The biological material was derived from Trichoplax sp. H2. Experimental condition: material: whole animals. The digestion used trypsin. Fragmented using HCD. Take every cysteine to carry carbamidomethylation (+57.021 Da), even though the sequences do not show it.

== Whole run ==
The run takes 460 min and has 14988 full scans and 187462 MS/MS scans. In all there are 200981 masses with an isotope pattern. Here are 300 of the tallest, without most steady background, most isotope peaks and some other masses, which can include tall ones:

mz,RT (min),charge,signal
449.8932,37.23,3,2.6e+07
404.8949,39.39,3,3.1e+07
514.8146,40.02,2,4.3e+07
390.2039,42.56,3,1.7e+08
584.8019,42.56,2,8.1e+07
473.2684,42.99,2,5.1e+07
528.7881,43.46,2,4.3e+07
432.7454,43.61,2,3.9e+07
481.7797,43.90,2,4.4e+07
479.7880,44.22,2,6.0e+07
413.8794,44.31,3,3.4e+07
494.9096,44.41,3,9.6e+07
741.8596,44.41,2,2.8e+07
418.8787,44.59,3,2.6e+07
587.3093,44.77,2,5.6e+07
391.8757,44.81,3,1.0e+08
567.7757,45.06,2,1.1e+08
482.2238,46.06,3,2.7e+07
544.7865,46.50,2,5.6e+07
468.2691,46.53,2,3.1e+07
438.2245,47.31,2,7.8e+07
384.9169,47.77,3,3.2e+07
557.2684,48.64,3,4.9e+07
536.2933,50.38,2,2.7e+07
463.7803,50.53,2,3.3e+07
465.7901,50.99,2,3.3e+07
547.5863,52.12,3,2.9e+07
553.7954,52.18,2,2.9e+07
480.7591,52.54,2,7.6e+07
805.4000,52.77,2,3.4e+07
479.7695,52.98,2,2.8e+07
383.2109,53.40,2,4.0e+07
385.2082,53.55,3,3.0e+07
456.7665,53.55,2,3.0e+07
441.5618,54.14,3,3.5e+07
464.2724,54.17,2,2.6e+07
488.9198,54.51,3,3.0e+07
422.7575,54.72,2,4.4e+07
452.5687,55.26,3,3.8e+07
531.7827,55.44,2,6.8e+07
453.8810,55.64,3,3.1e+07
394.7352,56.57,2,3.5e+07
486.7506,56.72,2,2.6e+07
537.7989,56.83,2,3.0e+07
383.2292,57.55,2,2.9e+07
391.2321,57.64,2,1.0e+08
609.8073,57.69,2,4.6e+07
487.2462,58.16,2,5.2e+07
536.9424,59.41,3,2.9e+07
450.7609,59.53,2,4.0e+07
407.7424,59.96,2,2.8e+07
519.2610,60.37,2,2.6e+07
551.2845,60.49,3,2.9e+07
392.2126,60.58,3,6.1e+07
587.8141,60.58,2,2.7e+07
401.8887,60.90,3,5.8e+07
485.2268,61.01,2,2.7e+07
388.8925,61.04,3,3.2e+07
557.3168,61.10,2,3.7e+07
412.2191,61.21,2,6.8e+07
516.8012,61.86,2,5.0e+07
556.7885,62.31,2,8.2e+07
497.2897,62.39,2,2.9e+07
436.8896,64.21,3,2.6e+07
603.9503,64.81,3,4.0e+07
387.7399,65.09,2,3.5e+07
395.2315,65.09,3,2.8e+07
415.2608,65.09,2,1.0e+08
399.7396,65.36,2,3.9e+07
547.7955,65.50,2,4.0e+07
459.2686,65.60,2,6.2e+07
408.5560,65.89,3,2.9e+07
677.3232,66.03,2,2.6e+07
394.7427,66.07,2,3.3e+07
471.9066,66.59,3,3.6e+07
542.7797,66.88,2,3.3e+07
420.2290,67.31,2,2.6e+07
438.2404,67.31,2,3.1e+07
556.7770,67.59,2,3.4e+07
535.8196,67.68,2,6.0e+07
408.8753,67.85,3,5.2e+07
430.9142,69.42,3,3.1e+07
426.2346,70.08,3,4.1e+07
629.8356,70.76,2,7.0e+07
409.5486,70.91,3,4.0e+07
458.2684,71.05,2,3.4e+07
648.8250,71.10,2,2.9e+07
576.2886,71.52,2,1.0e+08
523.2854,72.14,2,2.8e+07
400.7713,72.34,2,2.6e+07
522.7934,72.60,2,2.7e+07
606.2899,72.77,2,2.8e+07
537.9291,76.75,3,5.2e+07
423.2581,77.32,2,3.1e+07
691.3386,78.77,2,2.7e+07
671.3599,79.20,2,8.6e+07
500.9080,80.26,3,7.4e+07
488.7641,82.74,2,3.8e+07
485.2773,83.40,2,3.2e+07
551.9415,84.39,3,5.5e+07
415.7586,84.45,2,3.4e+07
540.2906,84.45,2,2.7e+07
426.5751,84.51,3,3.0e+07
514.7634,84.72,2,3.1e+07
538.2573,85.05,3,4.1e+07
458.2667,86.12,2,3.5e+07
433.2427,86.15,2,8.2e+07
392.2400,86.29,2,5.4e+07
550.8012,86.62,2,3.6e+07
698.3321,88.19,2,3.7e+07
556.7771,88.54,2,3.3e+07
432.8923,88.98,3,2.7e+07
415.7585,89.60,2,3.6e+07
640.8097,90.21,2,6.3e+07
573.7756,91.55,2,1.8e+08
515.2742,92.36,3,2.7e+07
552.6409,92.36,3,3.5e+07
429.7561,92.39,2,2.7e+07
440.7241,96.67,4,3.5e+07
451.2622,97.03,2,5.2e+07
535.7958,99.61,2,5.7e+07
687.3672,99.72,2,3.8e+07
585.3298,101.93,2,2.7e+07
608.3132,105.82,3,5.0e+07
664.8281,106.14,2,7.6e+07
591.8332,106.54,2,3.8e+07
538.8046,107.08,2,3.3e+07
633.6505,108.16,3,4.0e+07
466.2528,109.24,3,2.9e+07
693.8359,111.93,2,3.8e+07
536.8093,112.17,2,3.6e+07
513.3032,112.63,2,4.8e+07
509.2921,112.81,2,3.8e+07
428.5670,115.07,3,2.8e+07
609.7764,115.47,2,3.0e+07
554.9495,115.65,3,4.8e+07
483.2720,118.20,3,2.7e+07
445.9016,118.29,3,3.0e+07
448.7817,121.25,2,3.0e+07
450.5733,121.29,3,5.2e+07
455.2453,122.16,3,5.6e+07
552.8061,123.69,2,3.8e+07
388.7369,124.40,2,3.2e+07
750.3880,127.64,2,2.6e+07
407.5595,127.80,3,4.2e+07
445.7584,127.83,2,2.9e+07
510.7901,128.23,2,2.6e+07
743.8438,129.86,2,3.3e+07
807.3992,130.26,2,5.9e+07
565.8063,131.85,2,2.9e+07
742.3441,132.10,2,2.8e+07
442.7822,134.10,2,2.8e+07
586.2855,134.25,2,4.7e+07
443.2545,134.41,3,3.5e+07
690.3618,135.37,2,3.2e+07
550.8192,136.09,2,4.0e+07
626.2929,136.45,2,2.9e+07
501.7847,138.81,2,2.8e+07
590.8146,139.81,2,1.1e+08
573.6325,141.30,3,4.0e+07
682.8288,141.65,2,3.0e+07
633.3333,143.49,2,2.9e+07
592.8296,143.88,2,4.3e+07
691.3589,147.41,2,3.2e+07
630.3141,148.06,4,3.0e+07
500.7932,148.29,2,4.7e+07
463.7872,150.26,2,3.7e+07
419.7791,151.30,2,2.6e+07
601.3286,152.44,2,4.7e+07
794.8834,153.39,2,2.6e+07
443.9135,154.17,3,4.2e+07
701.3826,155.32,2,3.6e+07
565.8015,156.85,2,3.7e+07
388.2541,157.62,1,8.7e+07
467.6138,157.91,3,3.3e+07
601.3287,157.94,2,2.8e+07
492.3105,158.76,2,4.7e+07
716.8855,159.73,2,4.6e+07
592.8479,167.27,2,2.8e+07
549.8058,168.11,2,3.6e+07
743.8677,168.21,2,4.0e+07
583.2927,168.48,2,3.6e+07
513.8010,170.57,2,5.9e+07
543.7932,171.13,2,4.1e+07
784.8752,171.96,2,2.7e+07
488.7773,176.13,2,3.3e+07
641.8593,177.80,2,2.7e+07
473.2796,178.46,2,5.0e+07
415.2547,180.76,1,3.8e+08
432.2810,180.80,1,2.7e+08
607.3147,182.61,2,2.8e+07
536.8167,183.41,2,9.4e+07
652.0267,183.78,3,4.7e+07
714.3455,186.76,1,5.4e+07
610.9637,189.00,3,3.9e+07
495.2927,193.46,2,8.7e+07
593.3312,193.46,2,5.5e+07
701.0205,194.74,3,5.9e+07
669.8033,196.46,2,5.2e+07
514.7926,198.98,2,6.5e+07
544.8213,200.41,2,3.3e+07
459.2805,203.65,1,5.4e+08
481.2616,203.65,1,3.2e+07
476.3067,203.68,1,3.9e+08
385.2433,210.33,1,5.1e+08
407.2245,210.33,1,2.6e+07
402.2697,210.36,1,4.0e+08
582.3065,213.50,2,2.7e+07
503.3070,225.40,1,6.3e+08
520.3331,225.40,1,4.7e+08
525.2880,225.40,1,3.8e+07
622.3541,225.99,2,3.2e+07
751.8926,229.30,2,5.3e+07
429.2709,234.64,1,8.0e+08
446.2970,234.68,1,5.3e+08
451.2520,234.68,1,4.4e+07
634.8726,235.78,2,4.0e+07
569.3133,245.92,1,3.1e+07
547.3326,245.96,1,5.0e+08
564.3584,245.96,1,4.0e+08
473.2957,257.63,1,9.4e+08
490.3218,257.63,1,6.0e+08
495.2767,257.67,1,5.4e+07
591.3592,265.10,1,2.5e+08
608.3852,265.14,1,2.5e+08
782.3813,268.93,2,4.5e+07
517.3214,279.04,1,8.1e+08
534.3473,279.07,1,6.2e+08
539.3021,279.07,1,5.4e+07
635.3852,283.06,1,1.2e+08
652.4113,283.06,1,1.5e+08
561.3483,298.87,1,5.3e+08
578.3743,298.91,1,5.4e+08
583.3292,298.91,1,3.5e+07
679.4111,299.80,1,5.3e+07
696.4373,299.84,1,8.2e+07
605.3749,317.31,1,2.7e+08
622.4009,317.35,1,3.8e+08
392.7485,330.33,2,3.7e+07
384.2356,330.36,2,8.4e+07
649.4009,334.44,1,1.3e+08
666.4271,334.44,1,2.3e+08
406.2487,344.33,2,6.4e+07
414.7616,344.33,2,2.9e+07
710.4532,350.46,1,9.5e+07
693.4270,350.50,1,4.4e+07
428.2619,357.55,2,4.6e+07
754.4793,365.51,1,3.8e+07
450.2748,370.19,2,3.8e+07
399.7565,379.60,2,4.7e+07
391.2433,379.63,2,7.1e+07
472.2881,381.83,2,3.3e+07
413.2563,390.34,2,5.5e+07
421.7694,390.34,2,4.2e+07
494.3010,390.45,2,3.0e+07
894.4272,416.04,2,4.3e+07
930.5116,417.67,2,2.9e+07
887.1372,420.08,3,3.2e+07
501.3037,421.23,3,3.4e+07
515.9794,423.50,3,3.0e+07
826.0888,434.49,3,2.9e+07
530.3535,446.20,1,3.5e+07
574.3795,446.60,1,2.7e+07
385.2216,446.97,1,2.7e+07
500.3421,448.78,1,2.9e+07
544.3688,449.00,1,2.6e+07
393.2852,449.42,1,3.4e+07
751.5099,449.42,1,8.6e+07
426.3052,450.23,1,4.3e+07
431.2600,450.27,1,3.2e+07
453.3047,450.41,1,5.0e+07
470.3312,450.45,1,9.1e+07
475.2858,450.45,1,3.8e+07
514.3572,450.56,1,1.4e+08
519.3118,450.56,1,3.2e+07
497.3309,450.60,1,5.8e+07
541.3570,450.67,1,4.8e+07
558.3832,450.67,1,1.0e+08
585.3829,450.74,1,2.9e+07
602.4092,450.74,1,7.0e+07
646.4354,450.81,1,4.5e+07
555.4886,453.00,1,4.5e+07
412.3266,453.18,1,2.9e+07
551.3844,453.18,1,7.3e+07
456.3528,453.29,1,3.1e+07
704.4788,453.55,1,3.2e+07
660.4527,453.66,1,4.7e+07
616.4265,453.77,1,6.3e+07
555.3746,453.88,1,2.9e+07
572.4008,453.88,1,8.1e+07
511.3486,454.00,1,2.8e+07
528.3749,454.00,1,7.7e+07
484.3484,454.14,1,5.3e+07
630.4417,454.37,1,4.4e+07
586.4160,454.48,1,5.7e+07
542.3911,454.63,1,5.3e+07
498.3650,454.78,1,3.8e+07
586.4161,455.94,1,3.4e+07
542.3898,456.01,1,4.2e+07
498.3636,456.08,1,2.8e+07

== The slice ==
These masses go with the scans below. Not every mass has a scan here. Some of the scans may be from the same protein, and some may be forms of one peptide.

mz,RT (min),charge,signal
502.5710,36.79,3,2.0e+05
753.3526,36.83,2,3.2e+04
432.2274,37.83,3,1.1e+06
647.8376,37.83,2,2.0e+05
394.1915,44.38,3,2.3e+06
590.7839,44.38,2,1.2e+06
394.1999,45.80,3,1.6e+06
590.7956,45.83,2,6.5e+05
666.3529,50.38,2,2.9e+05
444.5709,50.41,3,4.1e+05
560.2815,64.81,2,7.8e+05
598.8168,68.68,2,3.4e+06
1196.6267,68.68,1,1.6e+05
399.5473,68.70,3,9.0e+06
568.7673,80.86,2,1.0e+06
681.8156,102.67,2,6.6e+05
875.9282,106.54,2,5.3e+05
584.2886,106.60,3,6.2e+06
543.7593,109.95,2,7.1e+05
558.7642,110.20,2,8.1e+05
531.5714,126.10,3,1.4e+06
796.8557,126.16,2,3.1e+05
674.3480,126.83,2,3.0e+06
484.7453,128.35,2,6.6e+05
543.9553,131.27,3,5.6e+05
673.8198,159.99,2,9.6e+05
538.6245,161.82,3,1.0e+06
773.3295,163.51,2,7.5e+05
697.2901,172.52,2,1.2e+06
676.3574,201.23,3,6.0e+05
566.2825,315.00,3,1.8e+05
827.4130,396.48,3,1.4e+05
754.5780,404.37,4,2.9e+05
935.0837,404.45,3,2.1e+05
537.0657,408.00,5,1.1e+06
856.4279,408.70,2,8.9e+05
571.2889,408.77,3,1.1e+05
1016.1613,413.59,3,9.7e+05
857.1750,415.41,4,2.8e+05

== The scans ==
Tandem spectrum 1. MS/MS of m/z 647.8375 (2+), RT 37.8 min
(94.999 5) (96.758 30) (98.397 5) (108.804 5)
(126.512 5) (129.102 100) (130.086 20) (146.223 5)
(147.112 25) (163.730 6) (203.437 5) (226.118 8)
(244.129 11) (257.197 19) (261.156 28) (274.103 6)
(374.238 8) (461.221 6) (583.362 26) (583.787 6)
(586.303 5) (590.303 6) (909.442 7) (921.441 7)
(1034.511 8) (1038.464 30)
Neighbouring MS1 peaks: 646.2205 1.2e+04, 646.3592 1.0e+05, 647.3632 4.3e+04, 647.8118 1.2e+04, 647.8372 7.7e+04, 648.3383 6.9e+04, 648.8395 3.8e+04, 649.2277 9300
Interpretation: KKESMTTDINK
Assignment confidence: confident, 99%
From: Calcium load-activated calcium channel (TRIADDRAFT_20690, B3RNF0, Trichoplax adhaerens)
Fragment ions:
y1-18 129.102
y1-17 130.086
y1 147.112
y2-17 244.129
b2 257.197
y2 261.156
y3 374.238
b8^2 461.221
y10^2 583.787
b5-18 586.303
y5 590.303
y8 909.442
b8 921.441
b9 1034.511
y9 1038.464

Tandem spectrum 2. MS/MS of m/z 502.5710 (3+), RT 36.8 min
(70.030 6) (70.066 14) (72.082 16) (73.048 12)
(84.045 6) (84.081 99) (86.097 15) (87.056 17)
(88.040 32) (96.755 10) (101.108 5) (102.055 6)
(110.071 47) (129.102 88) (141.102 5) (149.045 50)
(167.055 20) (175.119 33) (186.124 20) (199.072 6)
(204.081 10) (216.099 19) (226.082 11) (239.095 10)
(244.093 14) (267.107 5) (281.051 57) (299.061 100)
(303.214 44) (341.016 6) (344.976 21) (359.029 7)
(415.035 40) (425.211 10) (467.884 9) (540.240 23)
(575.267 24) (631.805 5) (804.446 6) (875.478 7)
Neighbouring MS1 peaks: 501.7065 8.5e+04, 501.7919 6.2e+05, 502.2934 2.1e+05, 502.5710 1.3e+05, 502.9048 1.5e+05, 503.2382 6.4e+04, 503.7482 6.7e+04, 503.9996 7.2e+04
Interpretation: NELHESQKDYSR
Assignment confidence: fairly confident, 90%
From: Src substrate cortactin (TRIADDRAFT_21918, B3RT04, Trichoplax adhaerens)
Fragment ions:
immonium E-18 84.045
immonium K-17 84.081
immonium L/I 86.097
a1 87.056
immonium D 88.040
immonium K 101.108
immonium E 102.055
immonium H 110.071
y1 175.119
a2 216.099
b2-18 226.082
b2 244.093
y3 425.211
y4 540.240
y9^2 575.267
y10^2 631.805

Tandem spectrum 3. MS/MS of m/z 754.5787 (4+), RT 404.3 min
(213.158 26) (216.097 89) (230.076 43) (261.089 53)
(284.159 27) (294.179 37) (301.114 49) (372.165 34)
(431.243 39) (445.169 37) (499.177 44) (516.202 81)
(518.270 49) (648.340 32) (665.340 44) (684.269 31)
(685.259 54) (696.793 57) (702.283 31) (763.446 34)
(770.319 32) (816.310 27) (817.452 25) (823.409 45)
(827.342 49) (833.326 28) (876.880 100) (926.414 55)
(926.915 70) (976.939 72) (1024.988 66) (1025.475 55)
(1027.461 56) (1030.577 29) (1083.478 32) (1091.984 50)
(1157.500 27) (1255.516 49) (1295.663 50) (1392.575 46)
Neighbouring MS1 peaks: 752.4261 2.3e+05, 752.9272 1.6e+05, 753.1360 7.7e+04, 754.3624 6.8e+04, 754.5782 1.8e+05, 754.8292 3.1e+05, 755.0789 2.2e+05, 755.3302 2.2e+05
Interpretation: NTDNAWMETTVVNFHDDSDSAFSHFK
Assignment confidence: confident, 99%
From: Nudix hydrolase domain-containing protein (TRIADDRAFT_30196, B3S685, Trichoplax adhaerens)
Fragment ions:
b2 216.097
internal DN 230.076
internal ME 261.089
y2 294.179
internal DNA 301.114
internal NAW 372.165
y3 431.243
b4 445.169
b5-17 499.177
b5 516.202
y4 518.270
y5 665.340
b6-18 684.269
b6-17 685.259
y12^2 696.793
b6 702.283
y13^2 770.319
y7 823.409
y14^2 827.342
b7 833.326
y15^2 876.880
y16^2 926.414
y16^2 13C 926.915
y17^2 976.939
y9 1025.475
y18^2 1027.461
y19-17^2 1083.478
y19^2 1091.984
y20^2 1157.500
y11 1255.516
y12 1392.575

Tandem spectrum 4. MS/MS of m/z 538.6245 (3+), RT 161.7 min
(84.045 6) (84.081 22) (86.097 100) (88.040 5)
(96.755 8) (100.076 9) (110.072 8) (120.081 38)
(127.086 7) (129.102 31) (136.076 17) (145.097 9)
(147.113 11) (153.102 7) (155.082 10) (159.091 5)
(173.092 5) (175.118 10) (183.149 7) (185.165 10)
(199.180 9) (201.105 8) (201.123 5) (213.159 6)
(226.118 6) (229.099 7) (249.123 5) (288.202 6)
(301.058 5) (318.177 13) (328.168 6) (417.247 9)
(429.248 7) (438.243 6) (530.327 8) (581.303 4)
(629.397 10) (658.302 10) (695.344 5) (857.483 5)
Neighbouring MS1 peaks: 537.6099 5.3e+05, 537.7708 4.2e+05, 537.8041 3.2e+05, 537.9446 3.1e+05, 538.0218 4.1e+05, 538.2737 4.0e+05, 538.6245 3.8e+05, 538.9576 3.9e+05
Interpretation: VKDAEDVPMVLVGNK
Assignment confidence: confident, 99%
From: small monomeric GTPase (TRIADDRAFT_29518, B3S5R4, Trichoplax adhaerens)
Fragment ions:
immonium E-18 84.045
immonium K-17 84.081
immonium L/I 86.097
immonium D 88.040
y1-18 129.102
y1 147.113
y3 318.177
internal VPM 328.168
y4 417.247
y8^2 429.248
y5 530.327
y6 629.397
b6 658.302
y8 857.483

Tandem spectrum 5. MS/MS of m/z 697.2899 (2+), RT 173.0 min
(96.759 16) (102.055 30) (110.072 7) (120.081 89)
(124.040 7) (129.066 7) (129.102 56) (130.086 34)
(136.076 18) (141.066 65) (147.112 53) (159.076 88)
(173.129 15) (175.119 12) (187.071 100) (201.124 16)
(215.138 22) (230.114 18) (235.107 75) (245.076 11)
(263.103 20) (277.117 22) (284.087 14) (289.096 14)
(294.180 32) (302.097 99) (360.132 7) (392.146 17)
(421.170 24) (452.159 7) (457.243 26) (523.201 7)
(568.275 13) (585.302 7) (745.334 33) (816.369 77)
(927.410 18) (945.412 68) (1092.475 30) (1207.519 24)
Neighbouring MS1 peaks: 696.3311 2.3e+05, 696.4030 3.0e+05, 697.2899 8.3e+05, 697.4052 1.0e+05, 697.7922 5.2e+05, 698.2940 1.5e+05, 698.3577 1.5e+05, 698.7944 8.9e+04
Interpretation: GEDFEACQYFK
Assignment confidence: confident, 99%
From: Cytochrome c oxidase subunit (TRIADDRAFT_21297, B3RMH5, Trichoplax adhaerens)
Fragment ions:
immonium E 102.055
immonium F 120.081
y1-18 129.102
y1-17 130.086
immonium Y 136.076
y1 147.112
a2 159.076
b2 187.071
internal DF-28 235.107
internal ED 245.076
internal DF 263.103
internal FE 277.117
b3-18 284.087
internal CQ 289.096
y2 294.180
b3 302.097
internal ACQ 360.132
internal EDF 392.146
internal CQY 452.159
y3 457.243
y4-17 568.275
y4 585.302
y5 745.334
y6 816.369
y7 945.412
y8 1092.475

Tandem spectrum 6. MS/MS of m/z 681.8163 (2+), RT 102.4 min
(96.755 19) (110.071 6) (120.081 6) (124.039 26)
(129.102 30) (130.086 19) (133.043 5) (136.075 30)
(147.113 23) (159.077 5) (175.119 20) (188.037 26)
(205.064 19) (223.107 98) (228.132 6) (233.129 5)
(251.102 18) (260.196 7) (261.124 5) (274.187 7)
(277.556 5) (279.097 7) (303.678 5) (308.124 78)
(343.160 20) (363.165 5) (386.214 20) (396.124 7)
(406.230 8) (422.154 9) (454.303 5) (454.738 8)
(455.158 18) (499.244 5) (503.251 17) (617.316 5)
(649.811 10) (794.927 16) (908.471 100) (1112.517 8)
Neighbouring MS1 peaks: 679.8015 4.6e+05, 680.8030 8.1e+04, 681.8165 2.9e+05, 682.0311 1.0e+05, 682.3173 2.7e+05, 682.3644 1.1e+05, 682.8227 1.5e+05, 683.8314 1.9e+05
Interpretation: SYGM(ox)PYIETSAK
Assignment confidence: fairly confident, 90%
From: small monomeric GTPase (TRIADDRAFT_29518, B3S5R4, Trichoplax adhaerens)
Fragment ions:
y1-18 129.102
y1-17 130.086
immonium Y 136.075
y1 147.113
internal SA 159.077
internal GM(ox) 205.064
a2 223.107
internal PY-28 233.129
b2 251.102
internal PY 261.124
b3 308.124
y4 406.230
y8^2 454.738
b4 455.158
internal PYIE 503.251
p-64^2 649.811
y8 908.471
y10 1112.517

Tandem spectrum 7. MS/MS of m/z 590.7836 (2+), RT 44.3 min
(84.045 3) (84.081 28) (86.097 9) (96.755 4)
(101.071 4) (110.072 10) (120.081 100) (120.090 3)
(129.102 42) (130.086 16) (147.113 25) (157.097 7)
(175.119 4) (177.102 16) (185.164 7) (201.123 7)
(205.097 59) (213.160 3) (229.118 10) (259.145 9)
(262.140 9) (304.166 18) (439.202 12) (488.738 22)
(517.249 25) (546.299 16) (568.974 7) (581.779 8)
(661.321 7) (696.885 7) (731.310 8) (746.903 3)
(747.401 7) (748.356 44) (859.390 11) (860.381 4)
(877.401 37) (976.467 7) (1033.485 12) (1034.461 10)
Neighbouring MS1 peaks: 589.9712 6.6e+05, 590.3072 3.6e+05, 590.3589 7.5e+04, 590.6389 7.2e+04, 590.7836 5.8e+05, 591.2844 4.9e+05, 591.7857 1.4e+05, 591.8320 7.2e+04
Interpretation: FGVESDRQDK
Assignment confidence: confident, 99%
From: Src substrate cortactin (TRIADDRAFT_21918, B3RT04, Trichoplax adhaerens)
Fragment ions:
immonium E-18 84.045
immonium K-17 84.081
immonium Q 101.071
immonium F 120.081
y1-18 129.102
y1-17 130.086
y1 147.113
internal GV 157.097
a2 177.102
internal VE-28 201.123
b2 205.097
internal VE 229.118
y2 262.140
b3 304.166
y7^2 439.202
y8^2 488.738
y9^2 517.249
y4 546.299
p-18^2 581.779
y5 661.321
y6 748.356
y7-18 859.390
y7-17 860.381
y7 877.401
y8 976.467
y9 1033.485
b9 1034.461

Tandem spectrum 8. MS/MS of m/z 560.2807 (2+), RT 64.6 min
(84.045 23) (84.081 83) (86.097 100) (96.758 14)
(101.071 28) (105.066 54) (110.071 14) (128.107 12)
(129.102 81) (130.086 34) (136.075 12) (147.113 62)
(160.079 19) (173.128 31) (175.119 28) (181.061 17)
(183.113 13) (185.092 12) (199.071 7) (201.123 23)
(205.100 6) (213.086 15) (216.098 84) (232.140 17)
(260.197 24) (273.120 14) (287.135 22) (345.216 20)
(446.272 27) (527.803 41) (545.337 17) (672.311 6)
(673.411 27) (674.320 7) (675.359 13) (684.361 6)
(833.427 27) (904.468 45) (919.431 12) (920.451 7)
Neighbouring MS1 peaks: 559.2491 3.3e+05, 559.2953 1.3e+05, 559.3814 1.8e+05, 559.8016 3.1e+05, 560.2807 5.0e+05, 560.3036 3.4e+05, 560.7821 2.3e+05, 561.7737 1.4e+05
Interpretation: SQACQVTLGR
Assignment confidence: confident, 99%
From: sphingomyelin phosphodiesterase (TRIADDRAFT_30983, B3S858, Trichoplax adhaerens)
Fragment ions:
immonium Q-17 84.045
immonium L/I 86.097
immonium Q 101.071
y1 175.119
b2-17 199.071
b2 216.098
y2 232.140
b3 287.135
y4 446.272
y5 545.337
y7 833.427
y8 904.468

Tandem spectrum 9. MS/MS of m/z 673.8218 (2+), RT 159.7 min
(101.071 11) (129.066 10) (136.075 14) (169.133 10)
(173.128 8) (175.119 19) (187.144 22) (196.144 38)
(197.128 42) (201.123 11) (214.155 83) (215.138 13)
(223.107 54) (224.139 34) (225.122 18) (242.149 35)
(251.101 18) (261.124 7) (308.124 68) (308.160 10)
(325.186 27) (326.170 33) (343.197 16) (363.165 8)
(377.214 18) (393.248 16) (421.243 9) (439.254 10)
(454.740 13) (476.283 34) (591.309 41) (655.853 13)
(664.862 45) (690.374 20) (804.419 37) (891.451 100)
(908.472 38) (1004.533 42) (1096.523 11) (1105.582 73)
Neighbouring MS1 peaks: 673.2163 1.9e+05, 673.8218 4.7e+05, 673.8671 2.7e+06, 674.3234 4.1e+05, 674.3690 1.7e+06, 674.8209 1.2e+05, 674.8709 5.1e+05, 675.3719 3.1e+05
Relative to scan 6, the neutral mass is about 15.99 Da lighter. Recurring here: scan 6's b2, b3, y8 and y8^2.
Interpretation: SYGMPYIETSAK
Assignment confidence: fairly confident, 90%
From: small monomeric GTPase (TRIADDRAFT_29518, B3S5R4, Trichoplax adhaerens)
Fragment ions:
immonium Y 136.075
y2-17 201.123
a2 223.107
b2 251.101
b3 308.124
y8^2 454.740
y8-17 891.451
y8 908.472
Probable co-eluting peptide: LQTISTQLADTR (2+, m/z 673.87): y1 175.119, b2 242.149, b3 343.197, y7 804.419, y9 1004.533, y10 1105.582

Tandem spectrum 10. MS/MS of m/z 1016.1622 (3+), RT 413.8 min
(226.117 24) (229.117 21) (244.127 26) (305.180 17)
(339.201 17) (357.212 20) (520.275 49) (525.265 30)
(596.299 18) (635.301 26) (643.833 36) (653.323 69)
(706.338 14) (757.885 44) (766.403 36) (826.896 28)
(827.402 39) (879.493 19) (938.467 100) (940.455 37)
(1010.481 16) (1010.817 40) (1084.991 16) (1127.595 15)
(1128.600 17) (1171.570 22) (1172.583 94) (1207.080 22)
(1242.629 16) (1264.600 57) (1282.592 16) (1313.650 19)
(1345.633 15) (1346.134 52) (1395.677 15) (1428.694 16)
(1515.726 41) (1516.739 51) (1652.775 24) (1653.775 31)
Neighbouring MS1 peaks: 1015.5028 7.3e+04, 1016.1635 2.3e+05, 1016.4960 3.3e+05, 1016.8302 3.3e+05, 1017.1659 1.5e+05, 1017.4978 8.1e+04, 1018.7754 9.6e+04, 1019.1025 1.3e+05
Interpretation: LDKYDADFVDVIHSDADTFLLGAGYGTK
Assignment confidence: leaning, 75%
Fragment ions:
b2 229.117
internal DK 244.127
y3 305.180
b3-18 339.201
b3 357.212
b4 520.275
y5 525.265
y6 596.299
b5 635.301
y7 653.323
b6 706.338
y8 766.403
y16^2 826.896
y16^2 13C 827.402
y9 879.493
p-17^3 1010.481
p-17^3 13C 1010.817
y11 1127.595
y11 13C 1128.600
y12 1242.629
y25^2 1345.633
y14 1428.694
y15 1515.726
y15 13C 1516.739
y16 1652.775
y16 13C 1653.775

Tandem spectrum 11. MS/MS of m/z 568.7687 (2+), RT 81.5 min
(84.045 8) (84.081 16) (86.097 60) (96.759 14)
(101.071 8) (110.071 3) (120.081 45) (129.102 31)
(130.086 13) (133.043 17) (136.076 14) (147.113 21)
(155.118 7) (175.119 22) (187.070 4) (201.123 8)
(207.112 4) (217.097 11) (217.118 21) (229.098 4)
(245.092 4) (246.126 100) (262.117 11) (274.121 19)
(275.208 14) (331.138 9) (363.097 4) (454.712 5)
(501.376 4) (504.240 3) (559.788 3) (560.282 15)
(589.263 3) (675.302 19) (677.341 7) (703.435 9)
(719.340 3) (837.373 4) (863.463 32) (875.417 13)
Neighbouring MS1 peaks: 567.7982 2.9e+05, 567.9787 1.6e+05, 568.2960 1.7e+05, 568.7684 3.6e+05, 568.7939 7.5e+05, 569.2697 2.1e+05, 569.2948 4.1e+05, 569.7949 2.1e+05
Interpretation: FNSIDGNVDR
Assignment confidence: fairly confident, 90%
From: Nudix hydrolase domain-containing protein (TRIADDRAFT_30196, B3S685, Trichoplax adhaerens)
Fragment ions:
immonium L/I 86.097
immonium F 120.081
y1 175.119
b2-17 245.092
b2 262.117
b3-18 331.138
y6 675.302
y8 875.417

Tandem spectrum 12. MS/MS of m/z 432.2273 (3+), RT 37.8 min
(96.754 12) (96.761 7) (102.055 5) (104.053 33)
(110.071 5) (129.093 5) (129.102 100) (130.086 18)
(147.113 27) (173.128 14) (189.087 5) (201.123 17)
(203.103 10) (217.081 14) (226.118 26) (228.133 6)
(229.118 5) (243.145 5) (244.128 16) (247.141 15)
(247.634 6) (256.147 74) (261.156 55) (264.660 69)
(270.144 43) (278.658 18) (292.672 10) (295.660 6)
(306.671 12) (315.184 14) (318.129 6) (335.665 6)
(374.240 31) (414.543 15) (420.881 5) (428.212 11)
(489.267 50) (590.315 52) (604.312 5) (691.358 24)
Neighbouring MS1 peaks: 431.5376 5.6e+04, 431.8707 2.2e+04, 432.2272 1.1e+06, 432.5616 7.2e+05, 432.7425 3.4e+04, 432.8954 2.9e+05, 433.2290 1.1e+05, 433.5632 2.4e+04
The same neutral mass as scan 1, at another charge and at about the same time. Shared peaks include scan 1's y1, y2, y3 and y5.
Interpretation: KKESMTTDINK
Assignment confidence: confident, 99%
From: Calcium load-activated calcium channel (TRIADDRAFT_20690, B3RNF0, Trichoplax adhaerens)
Fragment ions:
immonium E 102.055
immonium M 104.053
b2^2 129.102
y1-17 130.086
y1 147.113
internal ES-28 189.087
internal DI-28 201.123
internal TT 203.103
internal ES 217.081
b4-18^2 228.133
internal DI 229.118
y2-18 243.145
y2-17 244.128
y2 261.156
y5^2 295.660
internal TTD 318.129
y3 374.240
y4 489.267
y5 590.315
b5 604.312
y6 691.358

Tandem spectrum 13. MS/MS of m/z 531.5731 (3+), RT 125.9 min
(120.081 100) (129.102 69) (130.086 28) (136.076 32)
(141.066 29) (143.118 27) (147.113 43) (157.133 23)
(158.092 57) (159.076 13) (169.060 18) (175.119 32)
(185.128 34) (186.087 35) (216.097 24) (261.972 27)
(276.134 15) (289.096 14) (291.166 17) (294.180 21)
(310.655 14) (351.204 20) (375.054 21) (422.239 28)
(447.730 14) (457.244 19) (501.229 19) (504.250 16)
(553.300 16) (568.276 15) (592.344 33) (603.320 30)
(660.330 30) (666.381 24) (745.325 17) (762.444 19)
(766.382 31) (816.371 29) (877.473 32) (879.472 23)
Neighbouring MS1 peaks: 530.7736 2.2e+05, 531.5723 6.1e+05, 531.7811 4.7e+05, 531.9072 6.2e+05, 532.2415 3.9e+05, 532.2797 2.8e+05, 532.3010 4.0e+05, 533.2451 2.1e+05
Relative to scan 5, the neutral mass is about 199.13 Da heavier. Recurring here: that scan's y1, y2, y3 and y6. Shifted by that mass: that scan's b3 to 501.229 (b5 here).
Interpretation: AKGEDFEACQYFK
Assignment confidence: confident, 99%
From: Cytochrome c oxidase subunit (TRIADDRAFT_21297, B3RMH5, Trichoplax adhaerens)
Fragment ions:
b3-18^2 120.081
y1-18 129.102
y1-17 130.086
immonium Y 136.076
y1 147.113
y2 294.180
y3 457.244
b5 501.229
y4-17 568.276
y6 816.371

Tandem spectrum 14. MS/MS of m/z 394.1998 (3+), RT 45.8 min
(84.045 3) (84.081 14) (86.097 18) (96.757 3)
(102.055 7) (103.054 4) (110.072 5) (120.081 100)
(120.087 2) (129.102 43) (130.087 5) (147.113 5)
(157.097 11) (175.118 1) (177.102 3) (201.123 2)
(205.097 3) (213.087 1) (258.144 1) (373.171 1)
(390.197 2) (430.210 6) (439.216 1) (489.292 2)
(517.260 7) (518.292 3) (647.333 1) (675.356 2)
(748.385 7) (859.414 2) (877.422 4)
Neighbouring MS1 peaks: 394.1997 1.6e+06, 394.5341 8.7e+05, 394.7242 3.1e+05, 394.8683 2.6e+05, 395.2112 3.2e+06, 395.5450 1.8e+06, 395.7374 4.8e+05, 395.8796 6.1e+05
Interpretation: FGVETEKQDK
Assignment confidence: confident, 99%
From: Src substrate cortactin (TRIADDRAFT_21918, B3RT04, Trichoplax adhaerens)
Fragment ions:
immonium E-18 84.045
immonium K-17 84.081
immonium E 102.055
immonium F 120.081
y1-18 129.102
y1-17 130.087
y1 147.113
internal GV 157.097
a2 177.102
b2 205.097
internal EK 258.144
y3-17 373.171
y3 390.197
y7-18^2 430.210
y7^2 439.216
y9^2 517.260
y4 518.292
y5 647.333
y6 748.385
y7-18 859.414
y7 877.422

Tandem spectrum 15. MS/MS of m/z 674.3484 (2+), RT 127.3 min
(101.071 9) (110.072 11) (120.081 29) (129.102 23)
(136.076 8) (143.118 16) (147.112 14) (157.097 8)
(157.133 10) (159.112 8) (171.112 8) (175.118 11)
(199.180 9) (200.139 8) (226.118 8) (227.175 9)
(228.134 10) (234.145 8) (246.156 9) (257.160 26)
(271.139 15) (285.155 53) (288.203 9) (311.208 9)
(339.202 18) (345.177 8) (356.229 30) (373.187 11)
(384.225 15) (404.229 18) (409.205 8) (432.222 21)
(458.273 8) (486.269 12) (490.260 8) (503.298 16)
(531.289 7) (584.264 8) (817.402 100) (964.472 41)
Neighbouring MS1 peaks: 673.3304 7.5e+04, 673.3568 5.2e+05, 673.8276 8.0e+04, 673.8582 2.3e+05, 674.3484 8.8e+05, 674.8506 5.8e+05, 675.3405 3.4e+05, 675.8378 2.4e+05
Interpretation: VGGGLFPTEQQSK
Assignment confidence: confident, 99%
From: Calcium load-activated calcium channel (TRIADDRAFT_20690, B3RNF0, Trichoplax adhaerens)
Fragment ions:
immonium Q 101.071
immonium F 120.081
a2 129.102
internal GL-28 143.118
y1 147.112
b2 157.097
internal GL 171.112
internal GGL 228.134
y2 234.145
b4 271.139
internal GGGL 285.155
y3-17 345.177
a5 356.229
b5 384.225
y7^2 409.205
y4 490.260
a6 503.298
b6 531.289
internal PTEQQ 584.264
y7 817.402
y8 964.472

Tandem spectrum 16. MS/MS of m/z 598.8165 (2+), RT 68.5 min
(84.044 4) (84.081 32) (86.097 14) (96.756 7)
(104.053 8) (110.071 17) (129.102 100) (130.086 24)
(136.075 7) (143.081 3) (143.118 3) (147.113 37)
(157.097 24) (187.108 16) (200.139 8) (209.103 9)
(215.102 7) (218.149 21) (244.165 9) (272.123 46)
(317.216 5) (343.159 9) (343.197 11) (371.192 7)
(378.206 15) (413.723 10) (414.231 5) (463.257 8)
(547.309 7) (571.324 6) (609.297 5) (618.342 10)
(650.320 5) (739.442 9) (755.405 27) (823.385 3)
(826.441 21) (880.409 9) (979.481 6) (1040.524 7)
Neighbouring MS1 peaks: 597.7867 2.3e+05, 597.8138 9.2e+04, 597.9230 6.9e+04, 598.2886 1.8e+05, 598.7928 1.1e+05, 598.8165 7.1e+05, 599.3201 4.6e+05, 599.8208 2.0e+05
Interpretation: GVDVAHATEVAK
Assignment confidence: confident, 99%
From: small monomeric GTPase (TRIADDRAFT_29518, B3S5R4, Trichoplax adhaerens)
Fragment ions:
immonium E-18 84.044
immonium K-17 84.081
immonium H 110.071
a2 129.102
y1-17 130.086
y1 147.113
b2 157.097
internal VD-28 187.108
y2-18 200.139
internal AH 209.103
internal VD 215.102
y2 218.149
b3 272.123
y3 317.216
a4 343.197
b4 371.192
y7^2 378.206
y8^2 413.723
y9^2 463.257
y5 547.309
y6 618.342
b7 650.320
y7 755.405
y8 826.441
b9 880.409
b10 979.481
y10 1040.524

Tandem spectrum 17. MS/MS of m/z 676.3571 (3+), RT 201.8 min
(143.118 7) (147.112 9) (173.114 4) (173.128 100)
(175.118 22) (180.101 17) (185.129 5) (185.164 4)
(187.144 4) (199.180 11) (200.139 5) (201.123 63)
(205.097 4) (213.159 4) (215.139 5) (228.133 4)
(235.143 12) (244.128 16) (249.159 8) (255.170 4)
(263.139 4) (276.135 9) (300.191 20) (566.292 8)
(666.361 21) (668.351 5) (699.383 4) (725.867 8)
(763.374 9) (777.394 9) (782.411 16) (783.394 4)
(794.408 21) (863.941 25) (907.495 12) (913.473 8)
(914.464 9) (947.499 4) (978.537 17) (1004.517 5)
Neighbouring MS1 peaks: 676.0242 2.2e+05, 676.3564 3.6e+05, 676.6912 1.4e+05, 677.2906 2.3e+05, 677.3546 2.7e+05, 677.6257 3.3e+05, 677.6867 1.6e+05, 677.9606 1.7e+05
Interpretation: no confident match

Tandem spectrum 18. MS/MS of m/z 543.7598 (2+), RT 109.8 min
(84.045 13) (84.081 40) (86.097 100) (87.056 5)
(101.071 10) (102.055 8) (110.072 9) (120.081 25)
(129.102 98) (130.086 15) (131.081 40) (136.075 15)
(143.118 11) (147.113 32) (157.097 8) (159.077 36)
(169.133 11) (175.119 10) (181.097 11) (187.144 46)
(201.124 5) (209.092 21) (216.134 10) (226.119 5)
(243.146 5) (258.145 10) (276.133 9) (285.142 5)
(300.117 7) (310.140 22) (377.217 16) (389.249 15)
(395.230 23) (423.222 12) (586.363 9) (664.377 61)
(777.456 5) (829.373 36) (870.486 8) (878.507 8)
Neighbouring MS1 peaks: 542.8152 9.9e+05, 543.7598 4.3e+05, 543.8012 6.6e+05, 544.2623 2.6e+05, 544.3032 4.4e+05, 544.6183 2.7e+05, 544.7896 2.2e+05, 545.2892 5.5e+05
Interpretation: SAVGFDYAEK
Assignment confidence: fairly confident, 90%
From: Src substrate cortactin (TRIADDRAFT_21918, B3RT04, Trichoplax adhaerens)
Fragment ions:
immonium E-18 84.045
immonium K-17 84.081
immonium E 102.055
immonium F 120.081
y1-18 129.102
y1-17 130.086
a2 131.081
immonium Y 136.075
y1 147.113
b2 159.077
b3 258.145
y7 829.373

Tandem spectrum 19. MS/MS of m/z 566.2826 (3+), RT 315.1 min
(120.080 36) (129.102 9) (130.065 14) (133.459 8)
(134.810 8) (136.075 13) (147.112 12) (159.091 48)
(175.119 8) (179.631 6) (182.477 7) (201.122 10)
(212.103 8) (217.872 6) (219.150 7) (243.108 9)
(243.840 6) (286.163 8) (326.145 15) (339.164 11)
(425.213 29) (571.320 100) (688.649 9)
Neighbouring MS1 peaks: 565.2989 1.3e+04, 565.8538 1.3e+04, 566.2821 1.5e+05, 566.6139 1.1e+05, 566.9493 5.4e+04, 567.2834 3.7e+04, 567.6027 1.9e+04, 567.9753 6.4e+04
Interpretation: no peptide assigned

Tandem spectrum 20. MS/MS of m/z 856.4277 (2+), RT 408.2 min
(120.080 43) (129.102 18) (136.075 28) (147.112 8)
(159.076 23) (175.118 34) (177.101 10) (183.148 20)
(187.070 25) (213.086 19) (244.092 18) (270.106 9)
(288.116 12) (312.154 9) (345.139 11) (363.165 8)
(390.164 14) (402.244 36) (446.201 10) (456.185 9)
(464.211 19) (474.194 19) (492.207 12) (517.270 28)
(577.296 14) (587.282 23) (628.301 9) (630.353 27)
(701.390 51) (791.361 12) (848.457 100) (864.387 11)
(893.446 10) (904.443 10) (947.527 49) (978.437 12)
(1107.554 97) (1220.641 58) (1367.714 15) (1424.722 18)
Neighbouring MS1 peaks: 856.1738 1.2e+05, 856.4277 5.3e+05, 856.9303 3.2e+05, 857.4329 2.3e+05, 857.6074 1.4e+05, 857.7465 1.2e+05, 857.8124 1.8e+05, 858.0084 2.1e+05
Interpretation: TGEGFLCVFALDNLR
Assignment confidence: confident, 99%
From: small monomeric GTPase (TRIADDRAFT_29518, B3S5R4, Trichoplax adhaerens)
Fragment ions:
immonium F 120.080
b2 159.076
y1 175.118
internal GE 187.070
internal GEG 244.092
b3-18 270.106
b3 288.116
b4 345.139
y3 402.244
a5 464.211
b5-18 474.194
b5 492.207
y4 517.270
b6-18 587.282
y5 630.353
y6 701.390
y7 848.457
b8 864.387
y8 947.527
y9 1107.554
y10 1220.641
y11 1367.714
y12 1424.722

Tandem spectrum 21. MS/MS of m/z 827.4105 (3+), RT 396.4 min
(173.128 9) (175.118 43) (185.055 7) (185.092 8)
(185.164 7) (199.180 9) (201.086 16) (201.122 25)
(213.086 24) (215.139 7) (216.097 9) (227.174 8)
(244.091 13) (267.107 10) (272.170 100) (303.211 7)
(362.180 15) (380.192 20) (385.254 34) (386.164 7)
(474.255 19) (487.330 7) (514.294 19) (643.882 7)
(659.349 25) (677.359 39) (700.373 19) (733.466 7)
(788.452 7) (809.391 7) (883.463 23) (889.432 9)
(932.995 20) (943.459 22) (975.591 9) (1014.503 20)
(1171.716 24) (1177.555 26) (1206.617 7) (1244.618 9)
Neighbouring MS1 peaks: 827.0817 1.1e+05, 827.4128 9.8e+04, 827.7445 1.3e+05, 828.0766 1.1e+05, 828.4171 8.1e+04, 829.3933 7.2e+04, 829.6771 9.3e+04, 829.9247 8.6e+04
Interpretation: DDDGNVVSYNDN(deam)PVLEFVAIKR
Assignment confidence: tentative, 40%
Competing matches: DDDGNVVSYNDNPVLEFVAIKR isolated at M+1 (doubtful, 35%); DDDGNVVSYN(deam)DNPVLEFVAIKR (doubtful, 15%)
From: Nudix hydrolase domain-containing protein (TRIADDRAFT_30196, B3S685, Trichoplax adhaerens)
Fragment ions, assuming the first:
y1 175.118
y2 303.211
internal DGNV 386.164
y4 487.330
y11^2 643.882
y6 733.466
y15^2 883.463
y16^2 932.995
y8 975.591
y10 1171.716

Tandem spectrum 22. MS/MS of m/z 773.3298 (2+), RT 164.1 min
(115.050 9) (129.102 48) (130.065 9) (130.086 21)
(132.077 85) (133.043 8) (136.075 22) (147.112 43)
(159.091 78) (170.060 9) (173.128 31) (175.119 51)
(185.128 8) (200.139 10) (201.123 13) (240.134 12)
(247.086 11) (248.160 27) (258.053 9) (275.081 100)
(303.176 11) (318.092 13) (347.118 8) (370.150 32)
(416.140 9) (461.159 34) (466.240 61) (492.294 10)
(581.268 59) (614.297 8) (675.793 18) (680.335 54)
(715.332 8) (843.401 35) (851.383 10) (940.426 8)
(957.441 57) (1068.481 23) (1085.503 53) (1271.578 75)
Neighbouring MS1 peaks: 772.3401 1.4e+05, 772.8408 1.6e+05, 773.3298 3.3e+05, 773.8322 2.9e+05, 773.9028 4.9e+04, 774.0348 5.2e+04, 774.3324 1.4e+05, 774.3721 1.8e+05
Interpretation: NCWQNYVDYQR
Assignment confidence: confident, 99%
From: Cytochrome c oxidase subunit (TRIADDRAFT_21297, B3RMH5, Trichoplax adhaerens)
Fragment ions:
immonium C(cam) 133.043
immonium Y 136.075
immonium W 159.091
y1 175.119
a2 247.086
b2-17 258.053
b2 275.081
y2 303.176
internal CW 347.118
b3 461.159
y3 466.240
y4 581.268
y5 680.335
y6 843.401
y7 957.441
y8-17 1068.481
y8 1085.503
y9 1271.578

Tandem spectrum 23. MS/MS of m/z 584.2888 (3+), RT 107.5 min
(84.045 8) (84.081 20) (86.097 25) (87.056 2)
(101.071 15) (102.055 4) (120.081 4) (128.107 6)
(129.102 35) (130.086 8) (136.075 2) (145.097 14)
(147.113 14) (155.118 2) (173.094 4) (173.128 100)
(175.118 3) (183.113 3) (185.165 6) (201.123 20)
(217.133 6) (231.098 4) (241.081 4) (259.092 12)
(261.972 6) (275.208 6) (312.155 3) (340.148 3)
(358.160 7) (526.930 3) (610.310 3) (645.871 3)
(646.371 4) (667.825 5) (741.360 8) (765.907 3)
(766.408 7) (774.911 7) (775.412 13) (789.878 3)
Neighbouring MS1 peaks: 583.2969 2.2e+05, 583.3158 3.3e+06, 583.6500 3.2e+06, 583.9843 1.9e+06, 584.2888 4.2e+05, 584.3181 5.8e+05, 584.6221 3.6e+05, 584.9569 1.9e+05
Interpretation: TAPFDNRFPNTNQTK
Assignment confidence: fairly confident, 90%
From: Cytochrome c oxidase subunit (TRIADDRAFT_21297, B3RMH5, Trichoplax adhaerens)
Fragment ions:
immonium Q-17 84.045
immonium K-17 84.081
immonium N 87.056
immonium Q 101.071
immonium F 120.081
y1-18 129.102
y1-17 130.086
a2 145.097
y1 147.113
b2 173.094
y13^3 526.930
y10^2 610.310
y11^2 667.825
y12^2 741.360
y13^2 789.878

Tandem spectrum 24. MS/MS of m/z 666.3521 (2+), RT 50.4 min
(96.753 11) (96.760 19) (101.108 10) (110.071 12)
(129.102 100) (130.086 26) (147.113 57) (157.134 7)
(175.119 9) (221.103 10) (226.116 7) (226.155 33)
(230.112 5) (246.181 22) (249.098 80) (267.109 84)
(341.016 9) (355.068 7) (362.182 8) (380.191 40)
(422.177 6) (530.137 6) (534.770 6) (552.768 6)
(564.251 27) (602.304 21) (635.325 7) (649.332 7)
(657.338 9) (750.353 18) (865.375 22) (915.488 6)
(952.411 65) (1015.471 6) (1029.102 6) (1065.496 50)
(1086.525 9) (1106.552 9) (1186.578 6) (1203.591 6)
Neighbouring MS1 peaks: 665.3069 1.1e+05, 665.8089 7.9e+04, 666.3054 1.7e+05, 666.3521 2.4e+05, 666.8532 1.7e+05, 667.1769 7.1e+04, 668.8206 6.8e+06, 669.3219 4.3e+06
Interpretation: KPTQEICSAAVK
Assignment confidence: confident, 99%
From: GCF C-terminal domain-containing protein (TRIADDRAFT_56977, B3RX32, Trichoplax adhaerens)
Fragment ions:
a1 101.108
y1-18 129.102
y1-17 130.086
y1 147.113
b2 226.155
internal SAA 230.112
y2 246.181
y11^2 602.304
y6 635.325
p-18^2 657.338
b10 1086.525
y10 1106.552
y11-17 1186.578
y11 1203.591
Probable co-eluting peptide: EHISDSVAASCR (2+, m/z 666.30): y1 175.119, b2 267.109, b3 380.191, y3 422.177, y5 564.251, y7 750.353, y9 952.411, y10 1065.496

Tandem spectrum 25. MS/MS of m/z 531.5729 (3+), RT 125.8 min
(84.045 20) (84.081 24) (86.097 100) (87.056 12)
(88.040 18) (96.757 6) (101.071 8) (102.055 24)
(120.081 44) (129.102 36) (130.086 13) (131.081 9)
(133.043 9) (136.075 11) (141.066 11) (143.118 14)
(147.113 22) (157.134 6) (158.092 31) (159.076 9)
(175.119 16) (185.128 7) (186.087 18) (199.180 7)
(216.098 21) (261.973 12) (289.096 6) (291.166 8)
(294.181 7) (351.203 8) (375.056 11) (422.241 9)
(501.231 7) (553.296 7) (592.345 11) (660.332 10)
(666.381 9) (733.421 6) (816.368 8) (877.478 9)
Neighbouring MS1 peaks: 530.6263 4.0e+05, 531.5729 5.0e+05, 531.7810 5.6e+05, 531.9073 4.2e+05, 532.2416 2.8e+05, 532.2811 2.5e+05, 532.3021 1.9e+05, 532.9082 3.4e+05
The same precursor as scan 13 and at about the same time. The peaks in common include that scan's b5, y1, y2 and y6.
Interpretation: AKGEDFEACQYFK
Assignment confidence: fairly confident, 90%
From: Cytochrome c oxidase subunit (TRIADDRAFT_21297, B3RMH5, Trichoplax adhaerens)
Fragment ions:
immonium E-18 84.045
immonium K-17 84.081
immonium D 88.040
immonium Q 101.071
immonium E 102.055
b3-18^2 120.081
y1-18 129.102
y1-17 130.086
immonium C(cam) 133.043
immonium Y 136.075
y1 147.113
y2 294.181
b5 501.231
y6 816.368

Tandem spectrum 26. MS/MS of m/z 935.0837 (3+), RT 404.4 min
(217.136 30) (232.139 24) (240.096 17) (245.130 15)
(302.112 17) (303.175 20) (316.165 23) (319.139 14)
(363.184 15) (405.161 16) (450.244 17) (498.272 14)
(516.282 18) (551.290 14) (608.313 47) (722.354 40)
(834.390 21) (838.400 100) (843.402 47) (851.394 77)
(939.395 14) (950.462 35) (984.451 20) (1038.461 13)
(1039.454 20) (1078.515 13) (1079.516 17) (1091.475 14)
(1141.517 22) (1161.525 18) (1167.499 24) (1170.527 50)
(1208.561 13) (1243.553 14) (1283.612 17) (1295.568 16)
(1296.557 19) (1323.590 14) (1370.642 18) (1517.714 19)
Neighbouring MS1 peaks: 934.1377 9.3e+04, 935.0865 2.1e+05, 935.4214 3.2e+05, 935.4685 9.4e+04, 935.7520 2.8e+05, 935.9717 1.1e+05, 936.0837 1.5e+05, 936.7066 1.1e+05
Interpretation: IMCPNHWVEQWDEQVENGTFAGR
Assignment confidence: confident, 99%
From: Cytochrome c oxidase subunit (TRIADDRAFT_21297, B3RMH5, Trichoplax adhaerens)
Fragment ions:
a2 217.136
y2 232.139
b2 245.130
internal WD 302.112
y3 303.175
b3 405.161
y4 450.244
y5 551.290
y6 608.313
y7 722.354
y8 851.394
b7 939.395
y9 950.462
b8 1038.461
y10 1078.515
y10 13C 1079.516
b9 1167.499
b10 1295.568
Probable co-eluting peptide: AIPAFSLWTDEYLSEK (2+, m/z 935.47): y3 363.184, y8 984.451, y9 1170.527, y10 1283.612, y11 1370.642, y12 1517.714

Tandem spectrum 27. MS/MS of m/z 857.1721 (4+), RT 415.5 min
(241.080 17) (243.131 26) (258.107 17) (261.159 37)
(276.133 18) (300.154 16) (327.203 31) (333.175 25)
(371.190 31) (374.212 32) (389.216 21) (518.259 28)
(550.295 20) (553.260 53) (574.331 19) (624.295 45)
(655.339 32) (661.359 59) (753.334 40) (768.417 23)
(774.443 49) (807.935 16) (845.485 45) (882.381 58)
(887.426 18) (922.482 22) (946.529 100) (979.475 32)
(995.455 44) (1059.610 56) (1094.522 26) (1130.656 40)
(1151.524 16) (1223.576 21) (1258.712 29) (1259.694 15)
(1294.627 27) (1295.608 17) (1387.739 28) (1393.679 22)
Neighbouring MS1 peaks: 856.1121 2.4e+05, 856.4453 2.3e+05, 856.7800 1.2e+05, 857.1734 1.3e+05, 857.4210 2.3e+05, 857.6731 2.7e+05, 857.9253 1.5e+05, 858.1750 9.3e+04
Interpretation: unassigned

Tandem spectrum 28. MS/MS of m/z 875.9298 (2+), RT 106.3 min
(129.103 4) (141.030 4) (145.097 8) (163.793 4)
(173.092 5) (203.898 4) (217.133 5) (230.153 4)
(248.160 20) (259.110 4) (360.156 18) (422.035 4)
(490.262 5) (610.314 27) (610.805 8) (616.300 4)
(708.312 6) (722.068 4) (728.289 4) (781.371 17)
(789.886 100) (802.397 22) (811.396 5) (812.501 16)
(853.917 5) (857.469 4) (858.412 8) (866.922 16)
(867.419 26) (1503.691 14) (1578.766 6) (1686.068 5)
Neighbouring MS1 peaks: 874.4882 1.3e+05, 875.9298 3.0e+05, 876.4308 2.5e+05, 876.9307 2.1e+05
Same neutral mass as scan 23, at another charge. The peaks in common include that scan's b2, y10^2 and y13^2.
Interpretation: TAPFDNRFPNTNQTK
Assignment confidence: fairly confident, 90%
From: Cytochrome c oxidase subunit (TRIADDRAFT_21297, B3RMH5, Trichoplax adhaerens)
Fragment ions:
y1-18 129.103
a2 145.097
b2 173.092
y2-18 230.153
y2 248.160
internal PFD 360.156
y4 490.262
y10^2 610.314
y13-17^2 781.371
y13^2 789.886
p-18^2 866.922
p-17^2 867.419
b13 1503.691
y13 1578.766

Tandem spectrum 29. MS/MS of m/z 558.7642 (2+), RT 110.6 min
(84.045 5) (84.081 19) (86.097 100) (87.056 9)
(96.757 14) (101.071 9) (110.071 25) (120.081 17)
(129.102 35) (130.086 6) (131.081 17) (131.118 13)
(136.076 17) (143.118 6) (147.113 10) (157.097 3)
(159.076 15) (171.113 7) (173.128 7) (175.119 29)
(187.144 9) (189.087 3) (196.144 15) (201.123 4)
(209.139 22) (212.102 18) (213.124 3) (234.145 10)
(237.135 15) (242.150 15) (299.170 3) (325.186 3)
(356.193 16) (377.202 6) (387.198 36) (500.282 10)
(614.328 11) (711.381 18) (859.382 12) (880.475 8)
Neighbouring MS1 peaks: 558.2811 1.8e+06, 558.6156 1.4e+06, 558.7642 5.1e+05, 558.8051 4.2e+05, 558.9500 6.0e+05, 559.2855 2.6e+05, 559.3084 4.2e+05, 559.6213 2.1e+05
Interpretation: SAVGFDYTEK
Assignment confidence: fairly confident, 90%
From: Src substrate cortactin (TRIADDRAFT_21918, B3RT04, Trichoplax adhaerens)
Fragment ions:
immonium E-18 84.045
immonium K-17 84.081
immonium F 120.081
y1-18 129.102
y1-17 130.086
a2 131.081
immonium Y 136.076
y1 147.113
b2 159.076
y3 377.202
y7 859.382
Probable co-eluting peptide: IQFKEDSNPNLPDR (3+, m/z 558.28): y1 175.119, b2 242.150, y3 387.198, y4 500.282, y5 614.328, y6 711.381

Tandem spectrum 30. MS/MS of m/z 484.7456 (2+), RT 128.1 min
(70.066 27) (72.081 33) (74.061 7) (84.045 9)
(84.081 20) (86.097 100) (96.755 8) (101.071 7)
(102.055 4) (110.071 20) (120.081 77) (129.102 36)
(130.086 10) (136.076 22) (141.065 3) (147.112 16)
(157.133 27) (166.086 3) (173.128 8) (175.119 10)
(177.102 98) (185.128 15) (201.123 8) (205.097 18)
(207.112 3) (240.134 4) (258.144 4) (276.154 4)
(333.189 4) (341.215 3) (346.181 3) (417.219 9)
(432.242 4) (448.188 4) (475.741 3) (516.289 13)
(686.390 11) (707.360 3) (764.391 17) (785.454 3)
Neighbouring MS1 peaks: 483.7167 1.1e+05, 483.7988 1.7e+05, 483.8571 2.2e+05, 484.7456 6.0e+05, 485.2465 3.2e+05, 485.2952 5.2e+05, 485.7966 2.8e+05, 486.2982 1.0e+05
Interpretation: GFGGAFGVEK
Assignment confidence: confident, 99%
From: Src substrate cortactin (TRIADDRAFT_21918, B3RT04, Trichoplax adhaerens)
Fragment ions:
immonium V 72.081
immonium E-18 84.045
immonium K-17 84.081
immonium E 102.055
immonium F 120.081
y1-18 129.102
y1-17 130.086
y1 147.112
a2 177.102
b2 205.097
y2-18 258.144
y2 276.154
y4 432.242
p-18^2 475.741
y7 707.360
y8 764.391
Probable co-eluting peptide: AIVGIVAGGGR (2+, m/z 485.30): y1 175.119, b2 185.128, b4 341.215, y4 346.181, y5 417.219, y6 516.289, y8 686.390, y9 785.454

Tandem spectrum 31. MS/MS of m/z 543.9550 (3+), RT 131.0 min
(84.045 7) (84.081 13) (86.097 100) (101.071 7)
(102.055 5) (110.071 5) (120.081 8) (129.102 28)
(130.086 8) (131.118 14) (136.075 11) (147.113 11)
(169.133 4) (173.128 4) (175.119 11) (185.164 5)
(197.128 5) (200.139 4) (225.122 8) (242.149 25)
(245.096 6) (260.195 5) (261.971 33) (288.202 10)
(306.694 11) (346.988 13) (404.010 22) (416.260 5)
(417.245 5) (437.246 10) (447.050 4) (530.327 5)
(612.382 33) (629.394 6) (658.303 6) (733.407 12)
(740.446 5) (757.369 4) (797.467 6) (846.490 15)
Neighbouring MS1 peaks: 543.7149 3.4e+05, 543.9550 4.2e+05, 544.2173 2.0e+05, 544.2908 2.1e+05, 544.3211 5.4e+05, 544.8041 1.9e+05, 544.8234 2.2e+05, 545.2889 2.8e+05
Compared with scan 4, this peptide measures about 15.99 Da heavier. The peaks in common include that scan's b6, y1, y4, y5 and y6. Shifted by that mass, divided by the ion's charge: scan 4's y8^2 to 437.246.
Interpretation: VKDAEDVPM(ox)VLVGNK
Assignment confidence: fairly confident, 90%
From: small monomeric GTPase (TRIADDRAFT_29518, B3S5R4, Trichoplax adhaerens)
Fragment ions:
immonium E-18 84.045
immonium K-17 84.081
immonium L/I 86.097
immonium E 102.055
y1-18 129.102
y1-17 130.086
y1 147.113
y4 417.245
y8^2 437.246
y5 530.327
y6 629.394
b6 658.303
b7 757.369

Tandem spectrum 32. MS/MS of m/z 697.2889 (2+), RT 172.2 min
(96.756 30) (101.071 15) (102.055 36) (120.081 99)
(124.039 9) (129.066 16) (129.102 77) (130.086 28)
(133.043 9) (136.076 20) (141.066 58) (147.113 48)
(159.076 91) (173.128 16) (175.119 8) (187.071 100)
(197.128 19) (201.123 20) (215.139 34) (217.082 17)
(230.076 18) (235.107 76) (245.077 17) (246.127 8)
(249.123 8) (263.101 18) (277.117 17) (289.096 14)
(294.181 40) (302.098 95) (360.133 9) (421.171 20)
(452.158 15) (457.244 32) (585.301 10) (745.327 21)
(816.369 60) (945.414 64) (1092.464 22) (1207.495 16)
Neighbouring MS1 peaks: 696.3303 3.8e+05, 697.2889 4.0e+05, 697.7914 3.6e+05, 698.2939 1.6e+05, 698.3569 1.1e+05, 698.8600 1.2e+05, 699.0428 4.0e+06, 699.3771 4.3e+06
Same precursor as scan 5. The peaks in common include scan 5's y1, y2, y3, y4, y5, y6, y7 and y8.
Interpretation: GEDFEACQYFK
Assignment confidence: confident, 99%
From: Cytochrome c oxidase subunit (TRIADDRAFT_21297, B3RMH5, Trichoplax adhaerens)
Fragment ions:
immonium Q 101.071
immonium E 102.055
immonium F 120.081
y1-18 129.102
y1-17 130.086
immonium C(cam) 133.043
immonium Y 136.076
y1 147.113
a2 159.076
b2 187.071
internal ED-28 217.082
internal DF-28 235.107
internal ED 245.077
internal FE-28 249.123
internal DF 263.101
internal FE 277.117
internal CQ 289.096
y2 294.181
b3 302.098
internal ACQ 360.133
internal CQY 452.158
y3 457.244
y4 585.301
y5 745.327
y6 816.369
y7 945.414
y8 1092.464
y9 1207.495

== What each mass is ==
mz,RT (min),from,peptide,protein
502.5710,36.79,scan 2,NELHESQKDYSR,Src substrate cortactin (B3RT04)
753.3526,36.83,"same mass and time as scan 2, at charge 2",NELHESQKDYSR,Src substrate cortactin (B3RT04)
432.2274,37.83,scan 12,KKESMTTDINK,Calcium load-activated calcium channel (B3RNF0)
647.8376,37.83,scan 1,KKESMTTDINK,Calcium load-activated calcium channel (B3RNF0)
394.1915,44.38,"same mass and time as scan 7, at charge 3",FGVESDRQDK,Src substrate cortactin (B3RT04)
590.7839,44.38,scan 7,FGVESDRQDK,Src substrate cortactin (B3RT04)
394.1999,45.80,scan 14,FGVETEKQDK,Src substrate cortactin (B3RT04)
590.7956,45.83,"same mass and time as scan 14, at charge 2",FGVETEKQDK,Src substrate cortactin (B3RT04)
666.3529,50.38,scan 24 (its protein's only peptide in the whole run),KPTQEICSAAVK,GCF C-terminal domain-containing protein (B3RX32) (rests on one peptide)
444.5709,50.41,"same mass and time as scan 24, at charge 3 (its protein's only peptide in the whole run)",KPTQEICSAAVK,GCF C-terminal domain-containing protein (B3RX32) (rests on one peptide)
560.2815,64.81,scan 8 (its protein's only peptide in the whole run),SQACQVTLGR,sphingomyelin phosphodiesterase (B3S858) (rests on one peptide)
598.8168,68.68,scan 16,GVDVAHATEVAK,small monomeric GTPase (B3S5R4)
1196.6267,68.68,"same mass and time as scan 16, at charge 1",GVDVAHATEVAK,small monomeric GTPase (B3S5R4)
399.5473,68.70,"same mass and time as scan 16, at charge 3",GVDVAHATEVAK,small monomeric GTPase (B3S5R4)
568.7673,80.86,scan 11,FNSIDGNVDR,Nudix hydrolase domain-containing protein (B3S685)
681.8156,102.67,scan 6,SYGM(ox)PYIETSAK,small monomeric GTPase (B3S5R4)
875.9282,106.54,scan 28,TAPFDNRFPNTNQTK,Cytochrome c oxidase subunit (B3RMH5)
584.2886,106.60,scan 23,TAPFDNRFPNTNQTK,Cytochrome c oxidase subunit (B3RMH5)
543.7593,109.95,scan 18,SAVGFDYAEK,Src substrate cortactin (B3RT04)
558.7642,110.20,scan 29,SAVGFDYTEK,Src substrate cortactin (B3RT04)
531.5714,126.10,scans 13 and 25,AKGEDFEACQYFK,Cytochrome c oxidase subunit (B3RMH5)
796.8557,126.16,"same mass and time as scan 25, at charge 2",AKGEDFEACQYFK,Cytochrome c oxidase subunit (B3RMH5)
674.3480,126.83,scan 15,VGGGLFPTEQQSK,Calcium load-activated calcium channel (B3RNF0)
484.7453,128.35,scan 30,GFGGAFGVEK,Src substrate cortactin (B3RT04)
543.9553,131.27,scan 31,VKDAEDVPM(ox)VLVGNK,small monomeric GTPase (B3S5R4)
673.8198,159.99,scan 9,SYGMPYIETSAK,small monomeric GTPase (B3S5R4)
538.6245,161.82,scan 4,VKDAEDVPMVLVGNK,small monomeric GTPase (B3S5R4)
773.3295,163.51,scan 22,NCWQNYVDYQR,Cytochrome c oxidase subunit (B3RMH5)
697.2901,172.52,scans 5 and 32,GEDFEACQYFK,Cytochrome c oxidase subunit (B3RMH5)
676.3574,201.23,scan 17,not assigned,-
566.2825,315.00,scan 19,not assigned,-
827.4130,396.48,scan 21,DDDGNVVSYNDN(deam)PVLEFVAIKR (uncertain),Nudix hydrolase domain-containing protein (B3S685)
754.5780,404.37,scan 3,NTDNAWMETTVVNFHDDSDSAFSHFK,Nudix hydrolase domain-containing protein (B3S685)
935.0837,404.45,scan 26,IMCPNHWVEQWDEQVENGTFAGR,Cytochrome c oxidase subunit (B3RMH5)
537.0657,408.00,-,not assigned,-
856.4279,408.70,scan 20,TGEGFLCVFALDNLR,small monomeric GTPase (B3S5R4)
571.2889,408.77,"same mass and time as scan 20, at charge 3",TGEGFLCVFALDNLR,small monomeric GTPase (B3S5R4)
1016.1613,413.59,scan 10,LDKYDADFVDVIHSDADTFLLGAGYGTK (uncertain),-
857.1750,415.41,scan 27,not assigned,-

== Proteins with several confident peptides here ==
- Scans 1, 12 and 15: 2 peptides of Calcium load-activated calcium channel (TRIADDRAFT_20690, B3RNF0, Trichoplax adhaerens). These scans cover residues 50-60 and 172-184 of its 184 residues.
- Scans 2, 7, 14, 18, 29 and 30: 6 peptides of Src substrate cortactin (TRIADDRAFT_21918, B3RT04, Trichoplax adhaerens). These scans cover residues 172-181, 209-218, 231-240, 273-282, 293-304 and 310-319 of its 321 residues.
- Scans 3, 11 and 21: 3 peptides of Nudix hydrolase domain-containing protein (TRIADDRAFT_30196, B3S685, Trichoplax adhaerens). These scans cover residues 73-82, 130-151 and 221-246 of its 286 residues.
- Scans 4, 6, 9, 16, 20 and 31: 4 peptides of small monomeric GTPase (TRIADDRAFT_29518, B3S5R4, Trichoplax adhaerens). These scans cover residues 74-88, 103-117 and 124-147 of its 171 residues.
- Scans 5, 13, 22, 23, 25, 26, 28 and 32: 5 peptides of Cytochrome c oxidase subunit (TRIADDRAFT_21297, B3RMH5, Trichoplax adhaerens). These scans cover residues 12-37, 41-53 and 58-80 of its 81 residues.